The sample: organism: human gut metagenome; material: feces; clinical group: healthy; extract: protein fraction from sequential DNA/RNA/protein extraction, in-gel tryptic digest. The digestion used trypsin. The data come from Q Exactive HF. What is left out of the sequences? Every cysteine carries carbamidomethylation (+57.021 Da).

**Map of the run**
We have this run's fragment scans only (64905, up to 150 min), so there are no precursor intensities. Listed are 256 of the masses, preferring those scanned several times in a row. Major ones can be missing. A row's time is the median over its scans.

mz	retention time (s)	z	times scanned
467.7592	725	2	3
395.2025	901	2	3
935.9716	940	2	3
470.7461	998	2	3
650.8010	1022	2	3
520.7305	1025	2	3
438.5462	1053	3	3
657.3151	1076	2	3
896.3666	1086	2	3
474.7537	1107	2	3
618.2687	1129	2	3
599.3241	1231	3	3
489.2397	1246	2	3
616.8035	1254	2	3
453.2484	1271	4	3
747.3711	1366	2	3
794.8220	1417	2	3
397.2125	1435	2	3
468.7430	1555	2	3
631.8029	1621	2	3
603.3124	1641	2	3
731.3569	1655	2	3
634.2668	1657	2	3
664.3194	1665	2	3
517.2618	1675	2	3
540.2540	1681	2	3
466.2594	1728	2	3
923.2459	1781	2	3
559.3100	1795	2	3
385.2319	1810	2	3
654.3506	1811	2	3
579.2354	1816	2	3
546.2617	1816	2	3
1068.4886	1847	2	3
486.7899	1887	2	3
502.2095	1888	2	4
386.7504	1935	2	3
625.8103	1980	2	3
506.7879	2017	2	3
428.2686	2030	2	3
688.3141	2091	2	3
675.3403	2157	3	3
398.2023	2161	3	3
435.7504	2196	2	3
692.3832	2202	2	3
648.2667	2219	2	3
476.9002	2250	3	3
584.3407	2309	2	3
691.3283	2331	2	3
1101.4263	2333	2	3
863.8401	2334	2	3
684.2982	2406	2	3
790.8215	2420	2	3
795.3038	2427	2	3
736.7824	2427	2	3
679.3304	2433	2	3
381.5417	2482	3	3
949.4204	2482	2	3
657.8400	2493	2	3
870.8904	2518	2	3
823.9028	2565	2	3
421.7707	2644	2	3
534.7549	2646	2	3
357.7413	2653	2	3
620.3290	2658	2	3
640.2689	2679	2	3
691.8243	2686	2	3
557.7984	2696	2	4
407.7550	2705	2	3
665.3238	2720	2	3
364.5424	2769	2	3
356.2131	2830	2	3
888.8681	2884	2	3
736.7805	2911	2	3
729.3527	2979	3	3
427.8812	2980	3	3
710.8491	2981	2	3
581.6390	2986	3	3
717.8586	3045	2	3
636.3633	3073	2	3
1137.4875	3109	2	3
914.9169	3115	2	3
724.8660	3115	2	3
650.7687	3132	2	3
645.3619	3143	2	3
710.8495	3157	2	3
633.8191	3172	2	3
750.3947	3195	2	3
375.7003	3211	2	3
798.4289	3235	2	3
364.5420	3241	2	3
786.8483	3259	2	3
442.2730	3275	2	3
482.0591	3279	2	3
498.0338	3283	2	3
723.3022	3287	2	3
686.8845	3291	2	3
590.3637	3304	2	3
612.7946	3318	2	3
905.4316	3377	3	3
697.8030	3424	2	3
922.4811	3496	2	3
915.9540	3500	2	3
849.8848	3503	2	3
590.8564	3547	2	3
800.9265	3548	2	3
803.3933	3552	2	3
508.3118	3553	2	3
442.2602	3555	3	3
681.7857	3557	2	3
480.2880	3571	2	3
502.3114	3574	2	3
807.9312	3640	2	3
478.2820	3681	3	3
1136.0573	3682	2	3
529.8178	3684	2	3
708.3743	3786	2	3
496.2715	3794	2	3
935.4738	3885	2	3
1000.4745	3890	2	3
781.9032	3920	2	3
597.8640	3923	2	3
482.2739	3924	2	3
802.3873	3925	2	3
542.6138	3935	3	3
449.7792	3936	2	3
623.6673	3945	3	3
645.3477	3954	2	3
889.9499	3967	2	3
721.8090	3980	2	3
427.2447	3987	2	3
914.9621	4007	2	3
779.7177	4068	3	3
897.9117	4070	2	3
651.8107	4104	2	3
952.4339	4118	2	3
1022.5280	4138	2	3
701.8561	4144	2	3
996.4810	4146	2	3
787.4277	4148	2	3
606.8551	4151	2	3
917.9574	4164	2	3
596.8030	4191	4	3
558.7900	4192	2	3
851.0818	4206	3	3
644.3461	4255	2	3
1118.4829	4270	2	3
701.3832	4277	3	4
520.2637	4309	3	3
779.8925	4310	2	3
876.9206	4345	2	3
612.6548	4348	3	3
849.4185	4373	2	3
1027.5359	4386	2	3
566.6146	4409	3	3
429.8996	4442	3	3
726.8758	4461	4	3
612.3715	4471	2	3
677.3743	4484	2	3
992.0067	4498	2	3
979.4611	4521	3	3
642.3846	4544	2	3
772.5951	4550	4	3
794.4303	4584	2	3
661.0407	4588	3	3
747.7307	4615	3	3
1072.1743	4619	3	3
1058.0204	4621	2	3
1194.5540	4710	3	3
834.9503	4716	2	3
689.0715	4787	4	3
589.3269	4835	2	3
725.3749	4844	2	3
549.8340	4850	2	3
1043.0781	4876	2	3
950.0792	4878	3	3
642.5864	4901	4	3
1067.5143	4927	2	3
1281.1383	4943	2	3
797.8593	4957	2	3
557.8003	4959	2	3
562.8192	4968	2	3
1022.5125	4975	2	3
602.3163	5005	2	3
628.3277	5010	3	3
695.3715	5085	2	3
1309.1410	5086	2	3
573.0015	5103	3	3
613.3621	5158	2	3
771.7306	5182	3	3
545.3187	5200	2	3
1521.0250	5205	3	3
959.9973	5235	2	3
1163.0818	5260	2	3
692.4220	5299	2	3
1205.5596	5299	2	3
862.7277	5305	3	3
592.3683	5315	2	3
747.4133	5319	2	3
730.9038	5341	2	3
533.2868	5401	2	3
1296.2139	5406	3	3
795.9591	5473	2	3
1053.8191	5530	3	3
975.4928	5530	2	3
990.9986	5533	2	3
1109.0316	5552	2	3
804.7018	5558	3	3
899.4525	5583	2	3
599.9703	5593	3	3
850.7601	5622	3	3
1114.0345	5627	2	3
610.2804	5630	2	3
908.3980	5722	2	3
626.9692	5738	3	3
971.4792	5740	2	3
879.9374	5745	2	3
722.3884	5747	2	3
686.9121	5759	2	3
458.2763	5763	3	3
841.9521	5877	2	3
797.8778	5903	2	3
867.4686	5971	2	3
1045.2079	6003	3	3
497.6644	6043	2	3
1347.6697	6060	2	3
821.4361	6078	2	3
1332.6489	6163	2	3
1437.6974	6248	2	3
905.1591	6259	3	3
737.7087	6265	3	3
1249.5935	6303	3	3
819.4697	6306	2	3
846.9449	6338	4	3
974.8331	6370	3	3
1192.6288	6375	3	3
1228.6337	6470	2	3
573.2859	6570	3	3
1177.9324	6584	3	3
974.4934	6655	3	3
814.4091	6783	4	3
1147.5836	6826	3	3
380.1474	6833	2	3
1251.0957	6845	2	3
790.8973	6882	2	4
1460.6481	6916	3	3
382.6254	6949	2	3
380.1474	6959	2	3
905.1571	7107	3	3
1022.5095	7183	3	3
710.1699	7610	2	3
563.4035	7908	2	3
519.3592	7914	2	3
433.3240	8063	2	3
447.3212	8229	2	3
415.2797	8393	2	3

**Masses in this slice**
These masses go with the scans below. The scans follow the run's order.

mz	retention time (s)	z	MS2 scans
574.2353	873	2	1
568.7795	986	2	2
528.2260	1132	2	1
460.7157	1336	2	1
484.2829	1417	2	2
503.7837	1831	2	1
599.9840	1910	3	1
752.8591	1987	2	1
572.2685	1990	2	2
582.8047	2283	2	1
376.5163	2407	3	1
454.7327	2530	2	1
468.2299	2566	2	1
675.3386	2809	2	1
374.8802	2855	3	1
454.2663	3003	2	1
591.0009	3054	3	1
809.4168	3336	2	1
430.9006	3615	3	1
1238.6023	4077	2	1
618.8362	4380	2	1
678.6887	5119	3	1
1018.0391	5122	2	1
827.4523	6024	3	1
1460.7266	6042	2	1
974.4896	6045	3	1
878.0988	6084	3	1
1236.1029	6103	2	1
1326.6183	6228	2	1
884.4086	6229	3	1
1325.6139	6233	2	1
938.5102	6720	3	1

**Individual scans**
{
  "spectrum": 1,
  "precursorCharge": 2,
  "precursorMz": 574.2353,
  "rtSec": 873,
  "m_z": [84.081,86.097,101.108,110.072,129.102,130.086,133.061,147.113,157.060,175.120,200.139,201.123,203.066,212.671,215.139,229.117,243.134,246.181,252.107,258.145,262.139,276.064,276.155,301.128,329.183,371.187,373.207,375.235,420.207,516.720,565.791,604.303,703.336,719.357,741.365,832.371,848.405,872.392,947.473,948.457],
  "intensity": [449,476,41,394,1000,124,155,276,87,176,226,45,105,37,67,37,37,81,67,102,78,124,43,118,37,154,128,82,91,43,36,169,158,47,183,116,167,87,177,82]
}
Peak annotations: 175.120: y_1 +R | 375.235: y_3 +TV | 604.303: y_5 +ND | 741.365: y_6 +H | 371.187: y_6^2+ | 872.392: y_7 +M | 516.720: y_8^2+ +C | 276.064: b_2 +DC | 110.072: Imm-H
Top candidate: DCMHNDTVR
ID confidence: very likely, 95%

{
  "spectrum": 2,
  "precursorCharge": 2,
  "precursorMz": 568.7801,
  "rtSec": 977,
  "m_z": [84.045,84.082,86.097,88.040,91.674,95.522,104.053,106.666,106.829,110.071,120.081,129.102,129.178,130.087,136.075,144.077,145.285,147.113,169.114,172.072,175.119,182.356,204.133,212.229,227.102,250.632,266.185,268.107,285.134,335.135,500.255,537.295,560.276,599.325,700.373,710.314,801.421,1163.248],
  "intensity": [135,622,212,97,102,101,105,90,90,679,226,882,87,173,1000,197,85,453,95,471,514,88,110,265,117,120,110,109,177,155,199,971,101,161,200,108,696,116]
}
Peak annotations: 175.119: y_1 +R | 500.255: y_4 +TSH | 599.325: y_5 +V | 700.373: y_6 +T | 801.421: y_7 +T | 172.072: b_2 +NG | 335.135: b_3 +Y | 144.077: a_2 | 110.071: Imm-H | 136.075: Imm-Y
Top candidate: NGYTTVTSHR as its M+1 isotope
ID confidence: near certain, 99%

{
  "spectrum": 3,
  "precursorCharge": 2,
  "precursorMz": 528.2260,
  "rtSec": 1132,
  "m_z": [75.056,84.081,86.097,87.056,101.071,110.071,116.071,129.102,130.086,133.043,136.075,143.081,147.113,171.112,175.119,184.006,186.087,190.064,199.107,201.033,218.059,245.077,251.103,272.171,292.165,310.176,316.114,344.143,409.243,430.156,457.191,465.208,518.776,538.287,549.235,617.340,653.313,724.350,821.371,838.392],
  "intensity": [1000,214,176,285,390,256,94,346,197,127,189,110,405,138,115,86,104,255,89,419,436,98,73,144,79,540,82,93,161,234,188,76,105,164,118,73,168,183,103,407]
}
Peak annotations: 147.113: y_1 +K | 310.176: y_2 +Y | 409.243: y_3 +V | 538.287: y_4 +E | 653.313: y_5 +D | 724.350: y_6 +A | 838.392: y_7 +N | 218.059: b_2 +GC | 129.102: y_1-H2O | 130.086: y_1-NH3 | 292.165: y_2-H2O | 821.371: y_7-NH3 | 190.064: a_2 | 316.114: internal-ADE | 344.143: internal-DEV | 430.156: internal-NADE | 84.081: Imm-K-NH3 | 87.056: Imm-N | 133.043: Imm-C(cam) | 136.075: Imm-Y
Top candidate: GCNADEVYK
ID confidence: near certain, 99%

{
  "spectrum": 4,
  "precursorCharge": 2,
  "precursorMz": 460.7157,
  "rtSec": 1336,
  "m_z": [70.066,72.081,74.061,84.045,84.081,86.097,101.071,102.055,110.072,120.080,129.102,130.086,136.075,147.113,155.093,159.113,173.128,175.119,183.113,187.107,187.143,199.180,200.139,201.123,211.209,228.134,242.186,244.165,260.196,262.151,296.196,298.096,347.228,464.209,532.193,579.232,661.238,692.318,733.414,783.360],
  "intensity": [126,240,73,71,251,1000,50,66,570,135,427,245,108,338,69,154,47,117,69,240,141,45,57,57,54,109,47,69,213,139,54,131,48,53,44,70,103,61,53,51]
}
Peak annotations: 147.113: y_1 +K | 260.196: y_2 +L | 298.096: b_2 +HC | 532.193: b_4 +SF | 661.238: b_5 +E | 129.102: y_1-H2O | 130.086: y_1-NH3 | 242.186: y_2-H2O | 84.045: Imm-E-H2O | 84.081: Imm-K-NH3 | 86.097: Imm-L/I | 102.055: Imm-E | 110.072: Imm-H | 120.080: Imm-F
Top candidate: HCSFELK
ID confidence: toss-up, 60%
Other contenders: HCSFEIK - long shot, 30%
Leucine and isoleucine cannot be told apart here.

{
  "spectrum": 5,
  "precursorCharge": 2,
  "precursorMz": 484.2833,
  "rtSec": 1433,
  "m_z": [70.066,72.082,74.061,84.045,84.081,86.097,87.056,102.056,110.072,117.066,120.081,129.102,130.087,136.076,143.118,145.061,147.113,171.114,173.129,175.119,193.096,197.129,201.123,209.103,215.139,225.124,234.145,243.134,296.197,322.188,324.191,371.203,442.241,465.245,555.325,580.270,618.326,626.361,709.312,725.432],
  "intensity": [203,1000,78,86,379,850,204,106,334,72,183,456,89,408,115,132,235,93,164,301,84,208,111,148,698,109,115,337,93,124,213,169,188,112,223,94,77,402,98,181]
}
Peak annotations: 147.113: y_1 +K | 234.145: y_2 +S | 371.203: y_3 +H | 442.241: y_4 +A | 555.325: y_5 +L | 626.361: y_6 +A | 725.432: y_7 +V | 243.134: b_2 +EL | 129.102: y_1-H2O | 130.087: y_1-NH3 | 225.124: b_2-H2O | 324.191: b_3-H2O | 102.056: a_1 | 215.139: a_2 | 143.118: internal-VA-CO | 171.114: internal-VA | 209.103: internal-AH | 322.188: internal-LAH | 72.082: Imm-V | 84.045: Imm-E-H2O | 84.081: Imm-K-NH3 | 86.097: Imm-L/I | 110.072: Imm-H
Top candidate: ELVALAHSK
ID confidence: near certain, 99%

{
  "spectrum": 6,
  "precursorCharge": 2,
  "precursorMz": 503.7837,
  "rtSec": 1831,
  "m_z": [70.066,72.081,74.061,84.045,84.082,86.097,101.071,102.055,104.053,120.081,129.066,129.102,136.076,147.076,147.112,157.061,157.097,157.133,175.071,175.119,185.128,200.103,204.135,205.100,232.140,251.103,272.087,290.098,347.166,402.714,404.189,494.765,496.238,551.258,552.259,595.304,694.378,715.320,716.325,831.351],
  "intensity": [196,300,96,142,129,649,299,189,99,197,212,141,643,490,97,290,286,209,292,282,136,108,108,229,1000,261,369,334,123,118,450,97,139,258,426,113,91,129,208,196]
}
Peak annotations: 147.112: y_1 +K | 204.135: y_2 +G | 496.238: y_4 +YE | 595.304: y_5 +V | 694.378: y_6 +V | 185.128: b_2 +LA | 129.102: y_1-H2O | 402.714: y_7-H2O^2+ | 157.133: a_2 | 72.081: Imm-V | 84.045: Imm-E-H2O | 84.082: Imm-K-NH3 | 86.097: Imm-L/I | 101.071: Imm-Q | 102.055: Imm-E | 136.076: Imm-Y
Top candidate: LAQVVYEGK
ID confidence: near certain, 99%

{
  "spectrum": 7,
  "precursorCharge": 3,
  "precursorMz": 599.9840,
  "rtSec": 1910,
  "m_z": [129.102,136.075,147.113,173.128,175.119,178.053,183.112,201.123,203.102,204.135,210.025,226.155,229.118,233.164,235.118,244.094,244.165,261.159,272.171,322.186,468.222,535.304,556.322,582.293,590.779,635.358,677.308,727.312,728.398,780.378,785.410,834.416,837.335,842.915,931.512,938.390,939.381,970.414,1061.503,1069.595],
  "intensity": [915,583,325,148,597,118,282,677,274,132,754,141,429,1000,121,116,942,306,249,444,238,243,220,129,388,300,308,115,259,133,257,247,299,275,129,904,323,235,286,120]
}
Peak annotations: 147.113: y_1 +K | 244.165: y_2 +P | 1069.595: y_10 | 535.304: y_10^2+ | 635.358: y_12^2+ +TV | 728.398: y_14^2+ +GE | 785.410: y_15^2+ +N | 842.915: y_16^2+ +D | 229.118: b_2 +LD | 129.102: y_1-H2O | 226.155: y_2-H2O | 834.416: y_16-NH3^2+ | 201.123: a_2
Top candidate: LDNGETVVVRPSGTEPK
ID confidence: very likely, 90%

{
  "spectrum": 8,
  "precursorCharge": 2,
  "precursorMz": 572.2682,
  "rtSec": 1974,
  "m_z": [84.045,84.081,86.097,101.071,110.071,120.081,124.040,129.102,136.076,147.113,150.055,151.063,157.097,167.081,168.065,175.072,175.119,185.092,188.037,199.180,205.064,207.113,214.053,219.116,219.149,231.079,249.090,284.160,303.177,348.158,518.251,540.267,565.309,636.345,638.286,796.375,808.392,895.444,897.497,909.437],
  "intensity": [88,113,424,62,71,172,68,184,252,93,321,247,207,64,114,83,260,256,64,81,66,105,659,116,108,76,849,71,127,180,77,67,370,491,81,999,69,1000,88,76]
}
Peak annotations: 175.119: y_1 +R | 565.309: y_5 | 636.345: y_6 +A | 796.375: y_7 +C | 895.444: y_8 +V | 249.090: b_2 +TM[+15.9949] | 348.158: b_3 +V | 185.092: b_2-CH4SO | 231.079: b_2-H2O | 284.160: b_3-CH4SO | 540.267: precursor-CH4SO^2+ | 86.097: Imm-L/I | 136.076: Imm-Y
Top candidate: TM[+15.9949]VCAGGYIR
ID confidence: near certain, 99%

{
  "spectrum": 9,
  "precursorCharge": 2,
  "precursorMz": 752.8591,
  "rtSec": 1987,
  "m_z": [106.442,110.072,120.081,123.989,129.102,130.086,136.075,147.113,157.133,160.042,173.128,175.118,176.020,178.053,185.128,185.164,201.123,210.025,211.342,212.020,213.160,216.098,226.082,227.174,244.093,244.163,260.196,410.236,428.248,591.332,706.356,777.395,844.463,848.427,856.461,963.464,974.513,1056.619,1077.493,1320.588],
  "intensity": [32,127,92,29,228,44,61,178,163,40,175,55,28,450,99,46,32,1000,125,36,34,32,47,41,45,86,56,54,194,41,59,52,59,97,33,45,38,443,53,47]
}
Peak annotations: 147.113: y_1 +K | 260.196: y_2 +I | 591.332: y_5 +TTE | 706.356: y_6 +D | 777.395: y_7 +A | 848.427: y_8 +A | 963.464: y_9 +D | 1077.493: y_10 +N | 1320.588: y_12 +NE | 185.128: b_2 +AL | 129.102: y_1-H2O | 130.086: y_1-NH3 | 157.133: a_2
Top candidate: ALNENDAADTTEIK
ID confidence: near certain, 99%

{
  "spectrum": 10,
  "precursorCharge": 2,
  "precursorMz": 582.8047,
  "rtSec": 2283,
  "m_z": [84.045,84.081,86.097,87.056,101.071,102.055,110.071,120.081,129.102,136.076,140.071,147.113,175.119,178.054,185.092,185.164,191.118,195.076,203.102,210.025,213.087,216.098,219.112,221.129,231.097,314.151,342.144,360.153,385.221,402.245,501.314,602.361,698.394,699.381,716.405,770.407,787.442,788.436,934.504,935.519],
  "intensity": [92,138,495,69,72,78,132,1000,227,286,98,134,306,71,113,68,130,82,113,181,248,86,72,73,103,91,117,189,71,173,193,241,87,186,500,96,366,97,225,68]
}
Peak annotations: 175.119: y_1 +R | 402.245: y_3 +QV | 501.314: y_4 +V | 602.361: y_5 +T | 716.405: y_6 +N | 787.442: y_7 +A | 934.504: y_8 +F | 231.097: b_2 +ET | 385.221: y_3-NH3 | 698.394: y_6-H2O | 699.381: y_6-NH3 | 213.087: b_2-H2O | 360.153: b_3-H2O | 102.055: a_1 | 203.102: a_2 | 191.118: internal-FA-CO | 216.098: internal-NT | 219.112: internal-FA | 84.045: Imm-E-H2O | 87.056: Imm-N | 101.071: Imm-Q | 120.081: Imm-F
Top candidate: ETFANTVQVR
ID confidence: near certain, 99%

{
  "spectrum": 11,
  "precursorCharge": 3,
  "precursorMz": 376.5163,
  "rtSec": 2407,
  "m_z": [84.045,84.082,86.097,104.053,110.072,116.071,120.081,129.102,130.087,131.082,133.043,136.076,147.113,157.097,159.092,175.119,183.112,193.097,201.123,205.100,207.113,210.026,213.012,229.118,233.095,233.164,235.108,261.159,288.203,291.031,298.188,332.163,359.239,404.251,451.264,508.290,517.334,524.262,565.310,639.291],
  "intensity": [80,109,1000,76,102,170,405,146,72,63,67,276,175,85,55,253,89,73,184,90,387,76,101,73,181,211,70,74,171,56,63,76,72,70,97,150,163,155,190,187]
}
Compared with scan 8, this peptide measures about 15.99 Da lighter. Recurring here: that scan's y_1 and y_5. Moved by the same mass: that scan's b_2 to 233.095, b_3 to 332.163.
Peak annotations: 175.119: y_1 +R | 288.203: y_2 +I | 451.264: y_3 +Y | 508.290: y_4 +G | 565.310: y_5 +G | 233.095: b_2 +TM | 332.163: b_3 +V | 205.100: a_2 | 86.097: Imm-L/I | 104.053: Imm-M | 133.043: Imm-C(cam) | 136.076: Imm-Y
Top candidate: TMVCAGGYIR
ID confidence: near certain, 99%

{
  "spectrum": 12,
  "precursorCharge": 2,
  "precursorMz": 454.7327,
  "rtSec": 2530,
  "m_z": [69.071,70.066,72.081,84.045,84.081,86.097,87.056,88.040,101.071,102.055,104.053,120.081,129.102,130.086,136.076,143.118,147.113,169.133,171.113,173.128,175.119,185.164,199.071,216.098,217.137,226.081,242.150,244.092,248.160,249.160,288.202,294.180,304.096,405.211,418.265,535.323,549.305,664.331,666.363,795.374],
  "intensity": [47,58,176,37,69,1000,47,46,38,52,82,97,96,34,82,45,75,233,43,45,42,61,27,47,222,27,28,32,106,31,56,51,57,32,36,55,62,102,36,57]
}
Peak annotations: 147.113: y_1 +K | 248.160: y_2 +T | 418.265: y_4 +GI | 549.305: y_5 +M | 664.331: y_6 +D | 795.374: y_7 +M | 129.102: y_1-H2O | 130.086: y_1-NH3 | 217.137: a_2 | 143.118: internal-GI-CO | 171.113: internal-GI | 304.096: internal-DMG | 84.081: Imm-K-NH3 | 86.097: Imm-L/I | 88.040: Imm-D | 104.053: Imm-M
Top candidate: IMDMGITK
ID confidence: near certain, 99%

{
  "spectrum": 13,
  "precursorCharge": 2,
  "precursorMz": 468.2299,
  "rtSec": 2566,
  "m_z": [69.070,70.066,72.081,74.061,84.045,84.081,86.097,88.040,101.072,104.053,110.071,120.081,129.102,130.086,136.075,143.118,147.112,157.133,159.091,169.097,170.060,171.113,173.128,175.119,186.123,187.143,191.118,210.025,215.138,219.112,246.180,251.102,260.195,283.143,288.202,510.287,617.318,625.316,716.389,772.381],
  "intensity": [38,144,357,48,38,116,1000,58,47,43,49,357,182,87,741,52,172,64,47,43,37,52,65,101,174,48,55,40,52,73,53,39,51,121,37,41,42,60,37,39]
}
Peak annotations: 147.112: y_1 +K | 246.180: y_2 +V | 510.287: y_4 +YT | 625.316: y_5 +D | 772.381: y_6 +F | 129.102: y_1-H2O | 130.086: y_1-NH3 | 283.143: a_2 | 72.081: Imm-V | 74.061: Imm-T | 84.081: Imm-K-NH3 | 88.040: Imm-D | 120.081: Imm-F | 136.075: Imm-Y
Top candidate: YFDYTVK
ID confidence: very likely, 90%

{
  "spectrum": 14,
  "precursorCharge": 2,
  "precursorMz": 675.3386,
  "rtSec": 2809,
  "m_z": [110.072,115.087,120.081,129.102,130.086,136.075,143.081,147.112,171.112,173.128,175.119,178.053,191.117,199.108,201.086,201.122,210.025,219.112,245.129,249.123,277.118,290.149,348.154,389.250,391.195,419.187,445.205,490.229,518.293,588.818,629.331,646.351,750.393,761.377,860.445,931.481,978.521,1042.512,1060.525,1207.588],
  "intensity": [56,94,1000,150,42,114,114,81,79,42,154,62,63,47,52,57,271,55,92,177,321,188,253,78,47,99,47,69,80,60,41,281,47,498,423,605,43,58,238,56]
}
Peak annotations: 175.119: y_1 +R | 389.250: y_3 +TI | 518.293: y_4 +E | 646.351: y_5 +Q | 761.377: y_6 +D | 860.445: y_7 +V | 931.481: y_8 +A | 1060.525: y_9 +E | 1207.588: y_10 +F | 143.081: b_2 +AA | 290.149: b_3 +F | 419.187: b_4 +E | 490.229: b_5 +A | 1042.512: y_9-H2O | 115.087: a_2 | 391.195: a_4 | 171.112: internal-AV | 191.117: internal-AF-CO | 201.086: internal-EA | 219.112: internal-AF | 249.123: internal-FE-CO | 277.118: internal-FE | 348.154: internal-AFE | 120.081: Imm-F
Top candidate: AAFEAVDQETIR
ID confidence: near certain, 99%

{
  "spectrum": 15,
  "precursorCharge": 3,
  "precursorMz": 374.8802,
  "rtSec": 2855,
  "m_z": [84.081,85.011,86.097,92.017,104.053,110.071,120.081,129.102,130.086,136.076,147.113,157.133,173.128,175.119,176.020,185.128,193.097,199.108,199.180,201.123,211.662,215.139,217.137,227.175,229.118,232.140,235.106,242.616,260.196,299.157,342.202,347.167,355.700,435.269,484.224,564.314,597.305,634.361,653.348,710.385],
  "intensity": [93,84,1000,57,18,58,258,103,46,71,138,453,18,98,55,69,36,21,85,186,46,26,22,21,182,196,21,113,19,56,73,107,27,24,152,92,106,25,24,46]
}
Peak annotations: 175.119: y_1 +R | 232.140: y_2 +G | 347.167: y_3 +N[+0.9840] | 484.224: y_4 +H | 242.616: y_4^2+ | 597.305: y_5 +I | 299.157: y_5^2+ | 710.385: y_6 +I | 355.700: y_6^2+ | 185.128: b_2 +AI | 157.133: a_2 | 199.180: internal-LI-CO | 201.123: internal-ID-CO | 227.175: internal-LI | 229.118: internal-ID | 342.202: internal-IDL | 86.097: Imm-L/I | 110.071: Imm-H
Top candidate: AIDLIIHN[+0.9840]GR
ID confidence: near certain, 99%

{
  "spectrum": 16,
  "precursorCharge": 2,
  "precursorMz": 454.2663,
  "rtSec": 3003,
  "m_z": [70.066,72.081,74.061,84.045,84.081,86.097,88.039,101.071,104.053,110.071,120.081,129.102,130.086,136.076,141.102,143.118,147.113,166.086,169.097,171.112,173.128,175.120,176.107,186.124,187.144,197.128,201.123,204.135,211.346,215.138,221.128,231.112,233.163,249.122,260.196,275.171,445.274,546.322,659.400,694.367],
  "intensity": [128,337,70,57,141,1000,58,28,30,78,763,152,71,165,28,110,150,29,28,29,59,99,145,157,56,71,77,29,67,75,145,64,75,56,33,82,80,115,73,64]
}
Peak annotations: 147.113: y_1 +K | 204.135: y_2 +G | 275.171: y_3 +A | 445.274: y_5 +GI | 546.322: y_6 +T | 659.400: y_7 +I | 249.122: b_2 +FT | 129.102: y_1-H2O | 130.086: y_1-NH3 | 186.124: y_2-H2O | 231.112: b_2-H2O | 221.128: a_2 | 143.118: internal-GI-CO | 171.112: internal-GI | 187.144: internal-TI-CO | 197.128: internal-TI-H2O | 215.138: internal-TI | 74.061: Imm-T | 84.081: Imm-K-NH3 | 86.097: Imm-L/I | 120.081: Imm-F
Top candidate: FTITGIAGK
ID confidence: very likely, 95%

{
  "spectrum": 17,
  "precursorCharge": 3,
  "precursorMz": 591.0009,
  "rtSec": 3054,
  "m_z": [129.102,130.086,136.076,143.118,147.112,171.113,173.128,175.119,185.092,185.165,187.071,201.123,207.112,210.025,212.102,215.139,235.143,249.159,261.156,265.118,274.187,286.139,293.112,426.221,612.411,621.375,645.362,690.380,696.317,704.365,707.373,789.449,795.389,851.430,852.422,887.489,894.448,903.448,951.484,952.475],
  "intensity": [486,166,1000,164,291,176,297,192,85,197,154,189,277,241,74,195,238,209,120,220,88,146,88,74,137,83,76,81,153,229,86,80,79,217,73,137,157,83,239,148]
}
Peak annotations: 147.112: y_1 +K | 704.365: y_7 | 851.430: y_8 +F | 426.221: y_8^2+ | 201.123: b_2 +VT | 621.375: b_6 | 129.102: y_1-H2O | 130.086: y_1-NH3 | 173.128: a_2
Top candidate: VTGHILVSLFGNKGNSK
ID confidence: very likely, 90%

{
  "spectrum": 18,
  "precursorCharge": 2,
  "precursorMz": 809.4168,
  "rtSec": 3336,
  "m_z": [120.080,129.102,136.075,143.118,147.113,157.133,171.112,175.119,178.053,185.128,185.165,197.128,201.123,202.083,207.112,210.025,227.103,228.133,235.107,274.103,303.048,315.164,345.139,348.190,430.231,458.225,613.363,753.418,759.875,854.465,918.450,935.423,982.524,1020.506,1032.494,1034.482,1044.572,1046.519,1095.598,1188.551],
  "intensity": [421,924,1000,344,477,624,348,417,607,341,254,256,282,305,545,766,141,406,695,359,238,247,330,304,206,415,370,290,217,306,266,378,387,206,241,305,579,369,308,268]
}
Peak annotations: 175.119: y_1 +R | 613.363: y_5 | 1046.519: y_9 | 185.128: b_2 +AI | 458.225: b_5 +SDA | 982.524: y_9-CH4SO | 157.133: a_2 | 430.231: a_5
Top candidate: AISDAIQTGM[+15.9949]PLVER as its M+1 isotope
ID confidence: likely, 70%

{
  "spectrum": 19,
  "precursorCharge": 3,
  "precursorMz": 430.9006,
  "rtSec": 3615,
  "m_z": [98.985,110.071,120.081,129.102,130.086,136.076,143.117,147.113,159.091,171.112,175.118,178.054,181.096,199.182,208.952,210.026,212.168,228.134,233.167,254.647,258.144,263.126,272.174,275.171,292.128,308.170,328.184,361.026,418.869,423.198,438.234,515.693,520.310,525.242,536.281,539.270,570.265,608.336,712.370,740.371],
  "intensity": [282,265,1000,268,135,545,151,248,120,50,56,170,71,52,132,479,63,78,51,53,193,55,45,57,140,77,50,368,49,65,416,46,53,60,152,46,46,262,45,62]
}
Peak annotations: 147.113: y_1 +K | 275.171: y_2 +Q | 438.234: y_3 +Y | 608.336: y_5 +GI | 171.112: b_2 +LG | 308.170: b_3 +H | 423.198: b_4 +N[+0.9840] | 536.281: b_5 +L | 740.371: b_7 +FG | 129.102: y_1-H2O | 130.086: y_1-NH3 | 258.144: y_2-NH3 | 143.117: a_2 | 292.128: internal-YQ | 110.071: Imm-H | 120.081: Imm-F | 136.076: Imm-Y
Top candidate: LGHN[+0.9840]LFGIYQK
ID confidence: near certain, 98%

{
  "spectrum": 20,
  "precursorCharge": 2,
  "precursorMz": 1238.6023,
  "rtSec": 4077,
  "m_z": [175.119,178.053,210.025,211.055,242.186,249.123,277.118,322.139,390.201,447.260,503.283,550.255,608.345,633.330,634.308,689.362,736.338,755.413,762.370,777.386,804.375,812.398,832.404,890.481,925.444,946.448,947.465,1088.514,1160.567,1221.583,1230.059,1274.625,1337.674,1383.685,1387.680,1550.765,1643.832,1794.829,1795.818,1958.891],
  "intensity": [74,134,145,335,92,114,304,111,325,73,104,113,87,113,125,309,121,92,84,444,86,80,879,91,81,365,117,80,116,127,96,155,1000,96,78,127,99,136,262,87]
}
Peak annotations: 634.308: y_6 | 832.404: y_8 +PT | 946.448: y_9 +N | 1160.567: y_11 +TL | 1274.625: y_12 +N | 1387.680: y_13 +L | 1550.765: y_14 +Y | 277.118: b_2 +EF | 390.201: b_3 +I | 633.330: b_5 +KD | 762.370: b_6 +E | 925.444: b_7 +Y | 1088.514: b_8 +Y | 249.123: a_2
Top candidate: EFIKDEYYLNTLNPTGTEEAK as its M+1 isotope
ID confidence: near certain, 99%

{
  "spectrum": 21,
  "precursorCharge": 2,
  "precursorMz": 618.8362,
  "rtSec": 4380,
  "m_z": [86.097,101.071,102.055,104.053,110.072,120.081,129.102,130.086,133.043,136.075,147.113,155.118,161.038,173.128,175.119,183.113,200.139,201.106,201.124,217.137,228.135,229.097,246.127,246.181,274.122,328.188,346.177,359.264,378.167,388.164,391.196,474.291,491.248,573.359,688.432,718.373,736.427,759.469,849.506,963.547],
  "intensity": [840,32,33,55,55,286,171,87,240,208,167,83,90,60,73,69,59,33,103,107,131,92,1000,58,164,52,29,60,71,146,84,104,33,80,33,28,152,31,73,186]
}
Peak annotations: 147.113: y_1 +K | 246.181: y_2 +V | 359.264: y_3 +L | 474.291: y_4 +D | 573.359: y_5 +V | 736.427: y_6 +Y | 849.506: y_7 +L | 963.547: y_8 +N | 274.122: b_2 +CI | 388.164: b_3 +N | 129.102: y_1-H2O | 130.086: y_1-NH3 | 133.043: a_1 | 246.127: a_2 | 200.139: internal-IN-CO | 228.135: internal-IN | 328.188: internal-VDL | 378.167: internal-YVD | 391.196: internal-NLY | 491.248: internal-LYVD | 86.097: Imm-L/I | 136.075: Imm-Y
Top candidate: CINLYVDLVK
ID confidence: near certain, 99%

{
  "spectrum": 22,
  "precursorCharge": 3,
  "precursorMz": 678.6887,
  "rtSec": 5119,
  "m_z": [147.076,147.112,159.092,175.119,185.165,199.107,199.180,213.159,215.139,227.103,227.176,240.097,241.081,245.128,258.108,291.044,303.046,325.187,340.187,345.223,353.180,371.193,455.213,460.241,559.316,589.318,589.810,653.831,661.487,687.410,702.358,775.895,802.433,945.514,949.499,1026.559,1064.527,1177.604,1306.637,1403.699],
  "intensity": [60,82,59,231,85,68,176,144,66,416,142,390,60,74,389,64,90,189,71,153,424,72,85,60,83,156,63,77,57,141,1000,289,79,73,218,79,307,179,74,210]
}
Peak annotations: 175.119: y_1 +R | 345.223: y_3 +AV | 460.241: y_4 +D | 559.316: y_5 +V | 687.410: y_6 +K | 802.433: y_7 +D | 949.499: y_8 +F | 1064.527: y_9 +D | 1177.604: y_10 +I | 589.318: y_10^2+ | 1306.637: y_11 +E | 653.831: y_11^2+ | 1403.699: y_12 +P | 702.358: y_12^2+ | 775.895: y_13^2+ +F | 258.108: b_2 +EQ | 371.193: b_3 +I | 240.097: b_2-H2O | 241.081: b_2-NH3 | 353.180: b_3-H2O | 199.107: internal-PE-CO | 199.180: internal-II-CO | 227.103: internal-PE | 227.176: internal-II | 245.128: internal-FP | 340.187: internal-PEI | 455.213: internal-PEID
Top candidate: EQIIFPEIDFDKVDAVR
ID confidence: near certain, 99%

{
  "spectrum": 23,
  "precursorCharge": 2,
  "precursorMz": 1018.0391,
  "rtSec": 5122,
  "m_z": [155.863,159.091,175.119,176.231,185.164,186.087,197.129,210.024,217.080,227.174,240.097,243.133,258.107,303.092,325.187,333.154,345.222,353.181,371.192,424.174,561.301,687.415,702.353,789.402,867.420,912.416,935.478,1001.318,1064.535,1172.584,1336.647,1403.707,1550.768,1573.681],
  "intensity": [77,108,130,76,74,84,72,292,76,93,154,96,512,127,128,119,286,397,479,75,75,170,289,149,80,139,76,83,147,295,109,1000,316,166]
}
Peak annotations: 175.119: y_1 +R | 345.222: y_3 +AV | 687.415: y_6 +KVD | 1064.535: y_9 +DFD | 1403.707: y_12 +PEI | 702.353: y_12^2+ | 1550.768: y_13 +F | 258.107: b_2 +EQ | 371.192: b_3 +I | 240.097: b_2-H2O | 353.181: b_3-H2O | 227.174: internal-II | 243.133: internal-EI
Top candidate: EQIIFPEIDFDKVDAVR as its M+1 isotope
ID confidence: near certain, 99%

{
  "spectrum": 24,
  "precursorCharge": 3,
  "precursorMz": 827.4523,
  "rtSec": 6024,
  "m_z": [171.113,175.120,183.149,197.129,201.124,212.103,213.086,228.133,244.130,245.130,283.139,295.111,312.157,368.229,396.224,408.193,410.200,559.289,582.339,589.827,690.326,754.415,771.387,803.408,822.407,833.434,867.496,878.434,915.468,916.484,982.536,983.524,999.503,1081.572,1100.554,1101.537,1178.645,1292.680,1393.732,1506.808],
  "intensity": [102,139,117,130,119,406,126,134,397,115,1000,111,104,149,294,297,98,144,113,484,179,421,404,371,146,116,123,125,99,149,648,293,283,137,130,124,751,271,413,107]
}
Peak annotations: nothing assigned
Top candidate: no confident match

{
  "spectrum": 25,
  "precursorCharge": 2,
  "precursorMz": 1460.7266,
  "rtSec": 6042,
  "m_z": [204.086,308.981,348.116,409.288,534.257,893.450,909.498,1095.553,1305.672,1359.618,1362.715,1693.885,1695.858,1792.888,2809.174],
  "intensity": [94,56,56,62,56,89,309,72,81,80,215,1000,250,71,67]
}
Peak annotations: 909.498: y_8 | 1095.553: y_10 +AD | 1362.715: y_13 +GPL | 1693.885: y_16 +PYA
Top candidate: LSFEEGVDSYVPYAGPLADGVQTTLYK as its M+1 isotope
ID confidence: toss-up, 60%

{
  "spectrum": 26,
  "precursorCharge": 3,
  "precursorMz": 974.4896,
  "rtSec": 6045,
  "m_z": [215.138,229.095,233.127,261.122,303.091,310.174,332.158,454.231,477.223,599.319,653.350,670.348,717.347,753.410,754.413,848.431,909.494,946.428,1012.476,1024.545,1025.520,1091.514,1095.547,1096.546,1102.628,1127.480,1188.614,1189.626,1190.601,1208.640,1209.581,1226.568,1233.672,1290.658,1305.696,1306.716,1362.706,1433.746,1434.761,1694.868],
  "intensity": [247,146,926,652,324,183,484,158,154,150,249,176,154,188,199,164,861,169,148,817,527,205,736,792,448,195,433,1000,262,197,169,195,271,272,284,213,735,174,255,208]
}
Peak annotations: 310.174: y_2 +YK | 753.410: y_6 | 909.494: y_8 +GV | 1095.547: y_10 +AD | 1208.640: y_11 +L | 1305.696: y_12 +P | 653.350: y_12^2+ | 1362.706: y_13 +G | 1433.746: y_14 +A | 477.223: b_4 | 1127.480: b_10 | 332.158: internal-PYA | 754.413: y_6 M+1 | 1096.546: y_10 M+1 | 1434.761: y_14 M+1
Top candidate: LSFEEGVDSYVPYAGPLADGVQTTLYK as its M+2 isotope
ID confidence: very likely, 90%

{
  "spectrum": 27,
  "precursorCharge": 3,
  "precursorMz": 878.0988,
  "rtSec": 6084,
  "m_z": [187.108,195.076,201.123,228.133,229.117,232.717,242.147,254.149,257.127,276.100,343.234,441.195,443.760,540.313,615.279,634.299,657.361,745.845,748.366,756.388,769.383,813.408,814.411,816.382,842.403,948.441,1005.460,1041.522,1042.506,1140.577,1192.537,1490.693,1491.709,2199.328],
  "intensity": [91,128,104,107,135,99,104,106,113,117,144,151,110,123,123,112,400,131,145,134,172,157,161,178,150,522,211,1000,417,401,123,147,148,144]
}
Peak annotations: 634.299: y_6 | 1005.460: y_9 +EEL | 1490.693: y_13 | 745.845: y_13^2+ | 756.388: b_6 | 813.408: b_7 +G | 1041.522: b_9 +ID | 1140.577: b_10 +V | 1042.506: b_18^2+ | 201.123: internal-LS | 229.117: internal-LD | 814.411: b_7 M+1 | 1491.709: y_13 M+1
Top candidate: ERLDELGIDVPTTWEELSDAVDK as its M+2 isotope
ID confidence: very likely, 90%

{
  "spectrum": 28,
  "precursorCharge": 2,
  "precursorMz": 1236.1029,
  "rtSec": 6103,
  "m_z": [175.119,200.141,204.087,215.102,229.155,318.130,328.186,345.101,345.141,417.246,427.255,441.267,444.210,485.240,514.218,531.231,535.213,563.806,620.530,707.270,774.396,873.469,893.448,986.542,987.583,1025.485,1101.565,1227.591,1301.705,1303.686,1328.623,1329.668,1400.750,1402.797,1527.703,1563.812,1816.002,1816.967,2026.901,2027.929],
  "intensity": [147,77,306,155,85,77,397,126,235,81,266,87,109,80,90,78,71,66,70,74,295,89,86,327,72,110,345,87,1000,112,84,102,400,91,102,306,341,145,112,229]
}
Peak annotations: 175.119: y_1 +R | 417.246: y_3 +IE | 774.396: y_6 +EEV | 873.469: y_7 +V | 986.542: y_8 +L | 1101.565: y_9 +D | 1301.705: y_11 +SI | 1400.750: y_12 +V | 1563.812: y_13 +Y | 345.141: b_3 +SEQ | 328.186: internal-DLV | 441.267: internal-IDLV
Top candidate: SEQISNDMYVSIDLVEEVIER as its M+3 isotope
ID confidence: very likely, 95%

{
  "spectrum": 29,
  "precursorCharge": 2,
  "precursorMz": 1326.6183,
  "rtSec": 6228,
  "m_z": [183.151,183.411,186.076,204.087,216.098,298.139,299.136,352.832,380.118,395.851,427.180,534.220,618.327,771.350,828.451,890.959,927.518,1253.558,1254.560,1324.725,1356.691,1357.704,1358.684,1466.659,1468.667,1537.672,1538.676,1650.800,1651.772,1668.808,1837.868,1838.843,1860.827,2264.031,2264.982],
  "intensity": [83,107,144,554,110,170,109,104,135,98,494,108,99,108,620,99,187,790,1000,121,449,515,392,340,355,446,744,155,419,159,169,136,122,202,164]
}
Peak annotations: 1253.558: y_10 | 1466.659: y_13 +GGV | 1537.672: y_14 +A | 1650.800: y_15 +I | 216.098: b_2 +NT | 299.136: b_3-H2O | 1254.560: y_10 M+1 | 1538.676: y_14 M+1
Top candidate: NTTAPAEEWIAGGVPITMMMNMER as its M+2 isotope
ID confidence: toss-up, 55%

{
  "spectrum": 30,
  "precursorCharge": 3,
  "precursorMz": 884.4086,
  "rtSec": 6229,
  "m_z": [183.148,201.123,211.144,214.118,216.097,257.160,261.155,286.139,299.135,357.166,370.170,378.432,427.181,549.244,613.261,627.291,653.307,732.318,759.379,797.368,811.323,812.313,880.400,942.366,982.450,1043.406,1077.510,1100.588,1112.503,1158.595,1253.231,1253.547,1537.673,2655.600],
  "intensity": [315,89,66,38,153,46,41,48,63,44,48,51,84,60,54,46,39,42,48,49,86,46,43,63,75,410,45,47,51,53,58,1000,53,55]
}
Peak annotations: 549.244: y_4 | 811.323: y_6 +MM | 942.366: y_7 +M | 1043.406: y_8 +T | 1253.547: y_10 +PI | 216.097: b_2 +NT | 299.135: b_3-H2O | 370.170: b_4-H2O | 183.148: internal-PI-CO | 211.144: internal-PI | 214.118: internal-GGV | 427.181: internal-PAEE | 613.261: internal-PAEEW
Top candidate: NTTAPAEEWIAGGVPITMMMNMER as its M+1 isotope
ID confidence: very likely, 90%

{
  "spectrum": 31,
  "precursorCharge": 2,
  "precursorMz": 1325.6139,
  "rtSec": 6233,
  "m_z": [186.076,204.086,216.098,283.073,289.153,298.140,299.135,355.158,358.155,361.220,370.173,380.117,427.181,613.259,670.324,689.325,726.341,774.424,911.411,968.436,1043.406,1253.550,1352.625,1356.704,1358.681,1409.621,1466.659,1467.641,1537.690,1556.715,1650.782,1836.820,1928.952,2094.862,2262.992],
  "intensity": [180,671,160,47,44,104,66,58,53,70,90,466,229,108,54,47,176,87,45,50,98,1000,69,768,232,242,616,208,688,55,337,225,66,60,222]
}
Peak annotations: 1043.406: y_8 | 1253.550: y_10 +PI | 1352.625: y_11 +V | 1409.621: y_12 +G | 1466.659: y_13 +G | 1537.690: y_14 +A | 1650.782: y_15 +I | 216.098: b_2 +NT | 299.135: b_3-H2O | 370.173: b_4-H2O | 289.153: a_3 | 298.140: internal-PAE | 427.181: internal-PAEE | 613.259: internal-PAEEW | 726.341: internal-PAEEWI
Top candidate: NTTAPAEEWIAGGVPITMMMNMER
ID confidence: very likely, 90%

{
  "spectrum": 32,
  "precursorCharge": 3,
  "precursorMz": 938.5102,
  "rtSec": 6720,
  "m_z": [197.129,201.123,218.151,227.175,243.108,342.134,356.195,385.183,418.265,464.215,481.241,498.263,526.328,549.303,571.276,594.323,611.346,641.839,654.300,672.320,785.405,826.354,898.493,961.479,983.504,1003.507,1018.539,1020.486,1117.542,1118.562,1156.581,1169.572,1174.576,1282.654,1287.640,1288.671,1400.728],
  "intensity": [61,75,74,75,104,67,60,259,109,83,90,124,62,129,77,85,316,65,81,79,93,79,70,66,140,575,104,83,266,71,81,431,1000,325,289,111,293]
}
Peak annotations: 218.151: y_2 +AK | 418.265: y_4 +SL | 385.183: b_4 | 498.263: b_5 +I | 611.346: b_6 +L | 983.504: b_10 | 1169.572: b_12 +AD | 1282.654: b_13 +L | 201.123: y_2-NH3 | 481.241: b_5-NH3 | 594.323: b_6-NH3
Top candidate: AANQILTDGVADLILLGNPDEIM[+15.9949]SLAK as its M+2 isotope
ID confidence: toss-up, 50%
Other contenders: AANQILTDGVADLILLGNP[+15.9949]DEIMSLAK as its M+2 isotope - toss-up, 40%
Positional isomers that this scan does not fully resolve.

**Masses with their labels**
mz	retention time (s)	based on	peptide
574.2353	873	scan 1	DCMHNDTVR
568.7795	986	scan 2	NGYTTVTSHR as its M+1 isotope
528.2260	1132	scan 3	GCNADEVYK
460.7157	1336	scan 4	HCSFELK (I or L uncertain)
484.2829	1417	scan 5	ELVALAHSK
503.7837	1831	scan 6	LAQVVYEGK
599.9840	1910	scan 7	LDNGETVVVRPSGTEPK
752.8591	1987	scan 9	ALNENDAADTTEIK
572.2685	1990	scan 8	TM[+15.9949]VCAGGYIR
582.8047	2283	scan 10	ETFANTVQVR
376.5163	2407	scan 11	TMVCAGGYIR
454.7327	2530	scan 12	IMDMGITK
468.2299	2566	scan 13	YFDYTVK
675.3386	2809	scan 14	AAFEAVDQETIR
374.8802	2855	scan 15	AIDLIIHN[+0.9840]GR
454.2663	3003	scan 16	FTITGIAGK
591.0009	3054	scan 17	VTGHILVSLFGNKGNSK
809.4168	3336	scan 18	AISDAIQTGM[+15.9949]PLVER as its M+1 isotope (uncertain)
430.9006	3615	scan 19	LGHN[+0.9840]LFGIYQK
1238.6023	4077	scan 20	EFIKDEYYLNTLNPTGTEEAK as its M+1 isotope
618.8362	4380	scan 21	CINLYVDLVK
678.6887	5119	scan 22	EQIIFPEIDFDKVDAVR
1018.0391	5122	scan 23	EQIIFPEIDFDKVDAVR as its M+1 isotope
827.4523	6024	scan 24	no label
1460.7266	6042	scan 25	LSFEEGVDSYVPYAGPLADGVQTTLYK as its M+1 isotope (uncertain)
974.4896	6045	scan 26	LSFEEGVDSYVPYAGPLADGVQTTLYK as its M+2 isotope
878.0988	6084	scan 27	ERLDELGIDVPTTWEELSDAVDK as its M+2 isotope
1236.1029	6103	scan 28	SEQISNDMYVSIDLVEEVIER as its M+3 isotope
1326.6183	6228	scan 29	NTTAPAEEWIAGGVPITMMMNMER as its M+2 isotope (uncertain)
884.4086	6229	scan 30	NTTAPAEEWIAGGVPITMMMNMER as its M+1 isotope
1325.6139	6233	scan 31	NTTAPAEEWIAGGVPITMMMNMER
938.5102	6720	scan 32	AANQILTDGVADLILLGNPDEIM[+15.9949]SLAK as its M+2 isotope (site uncertain)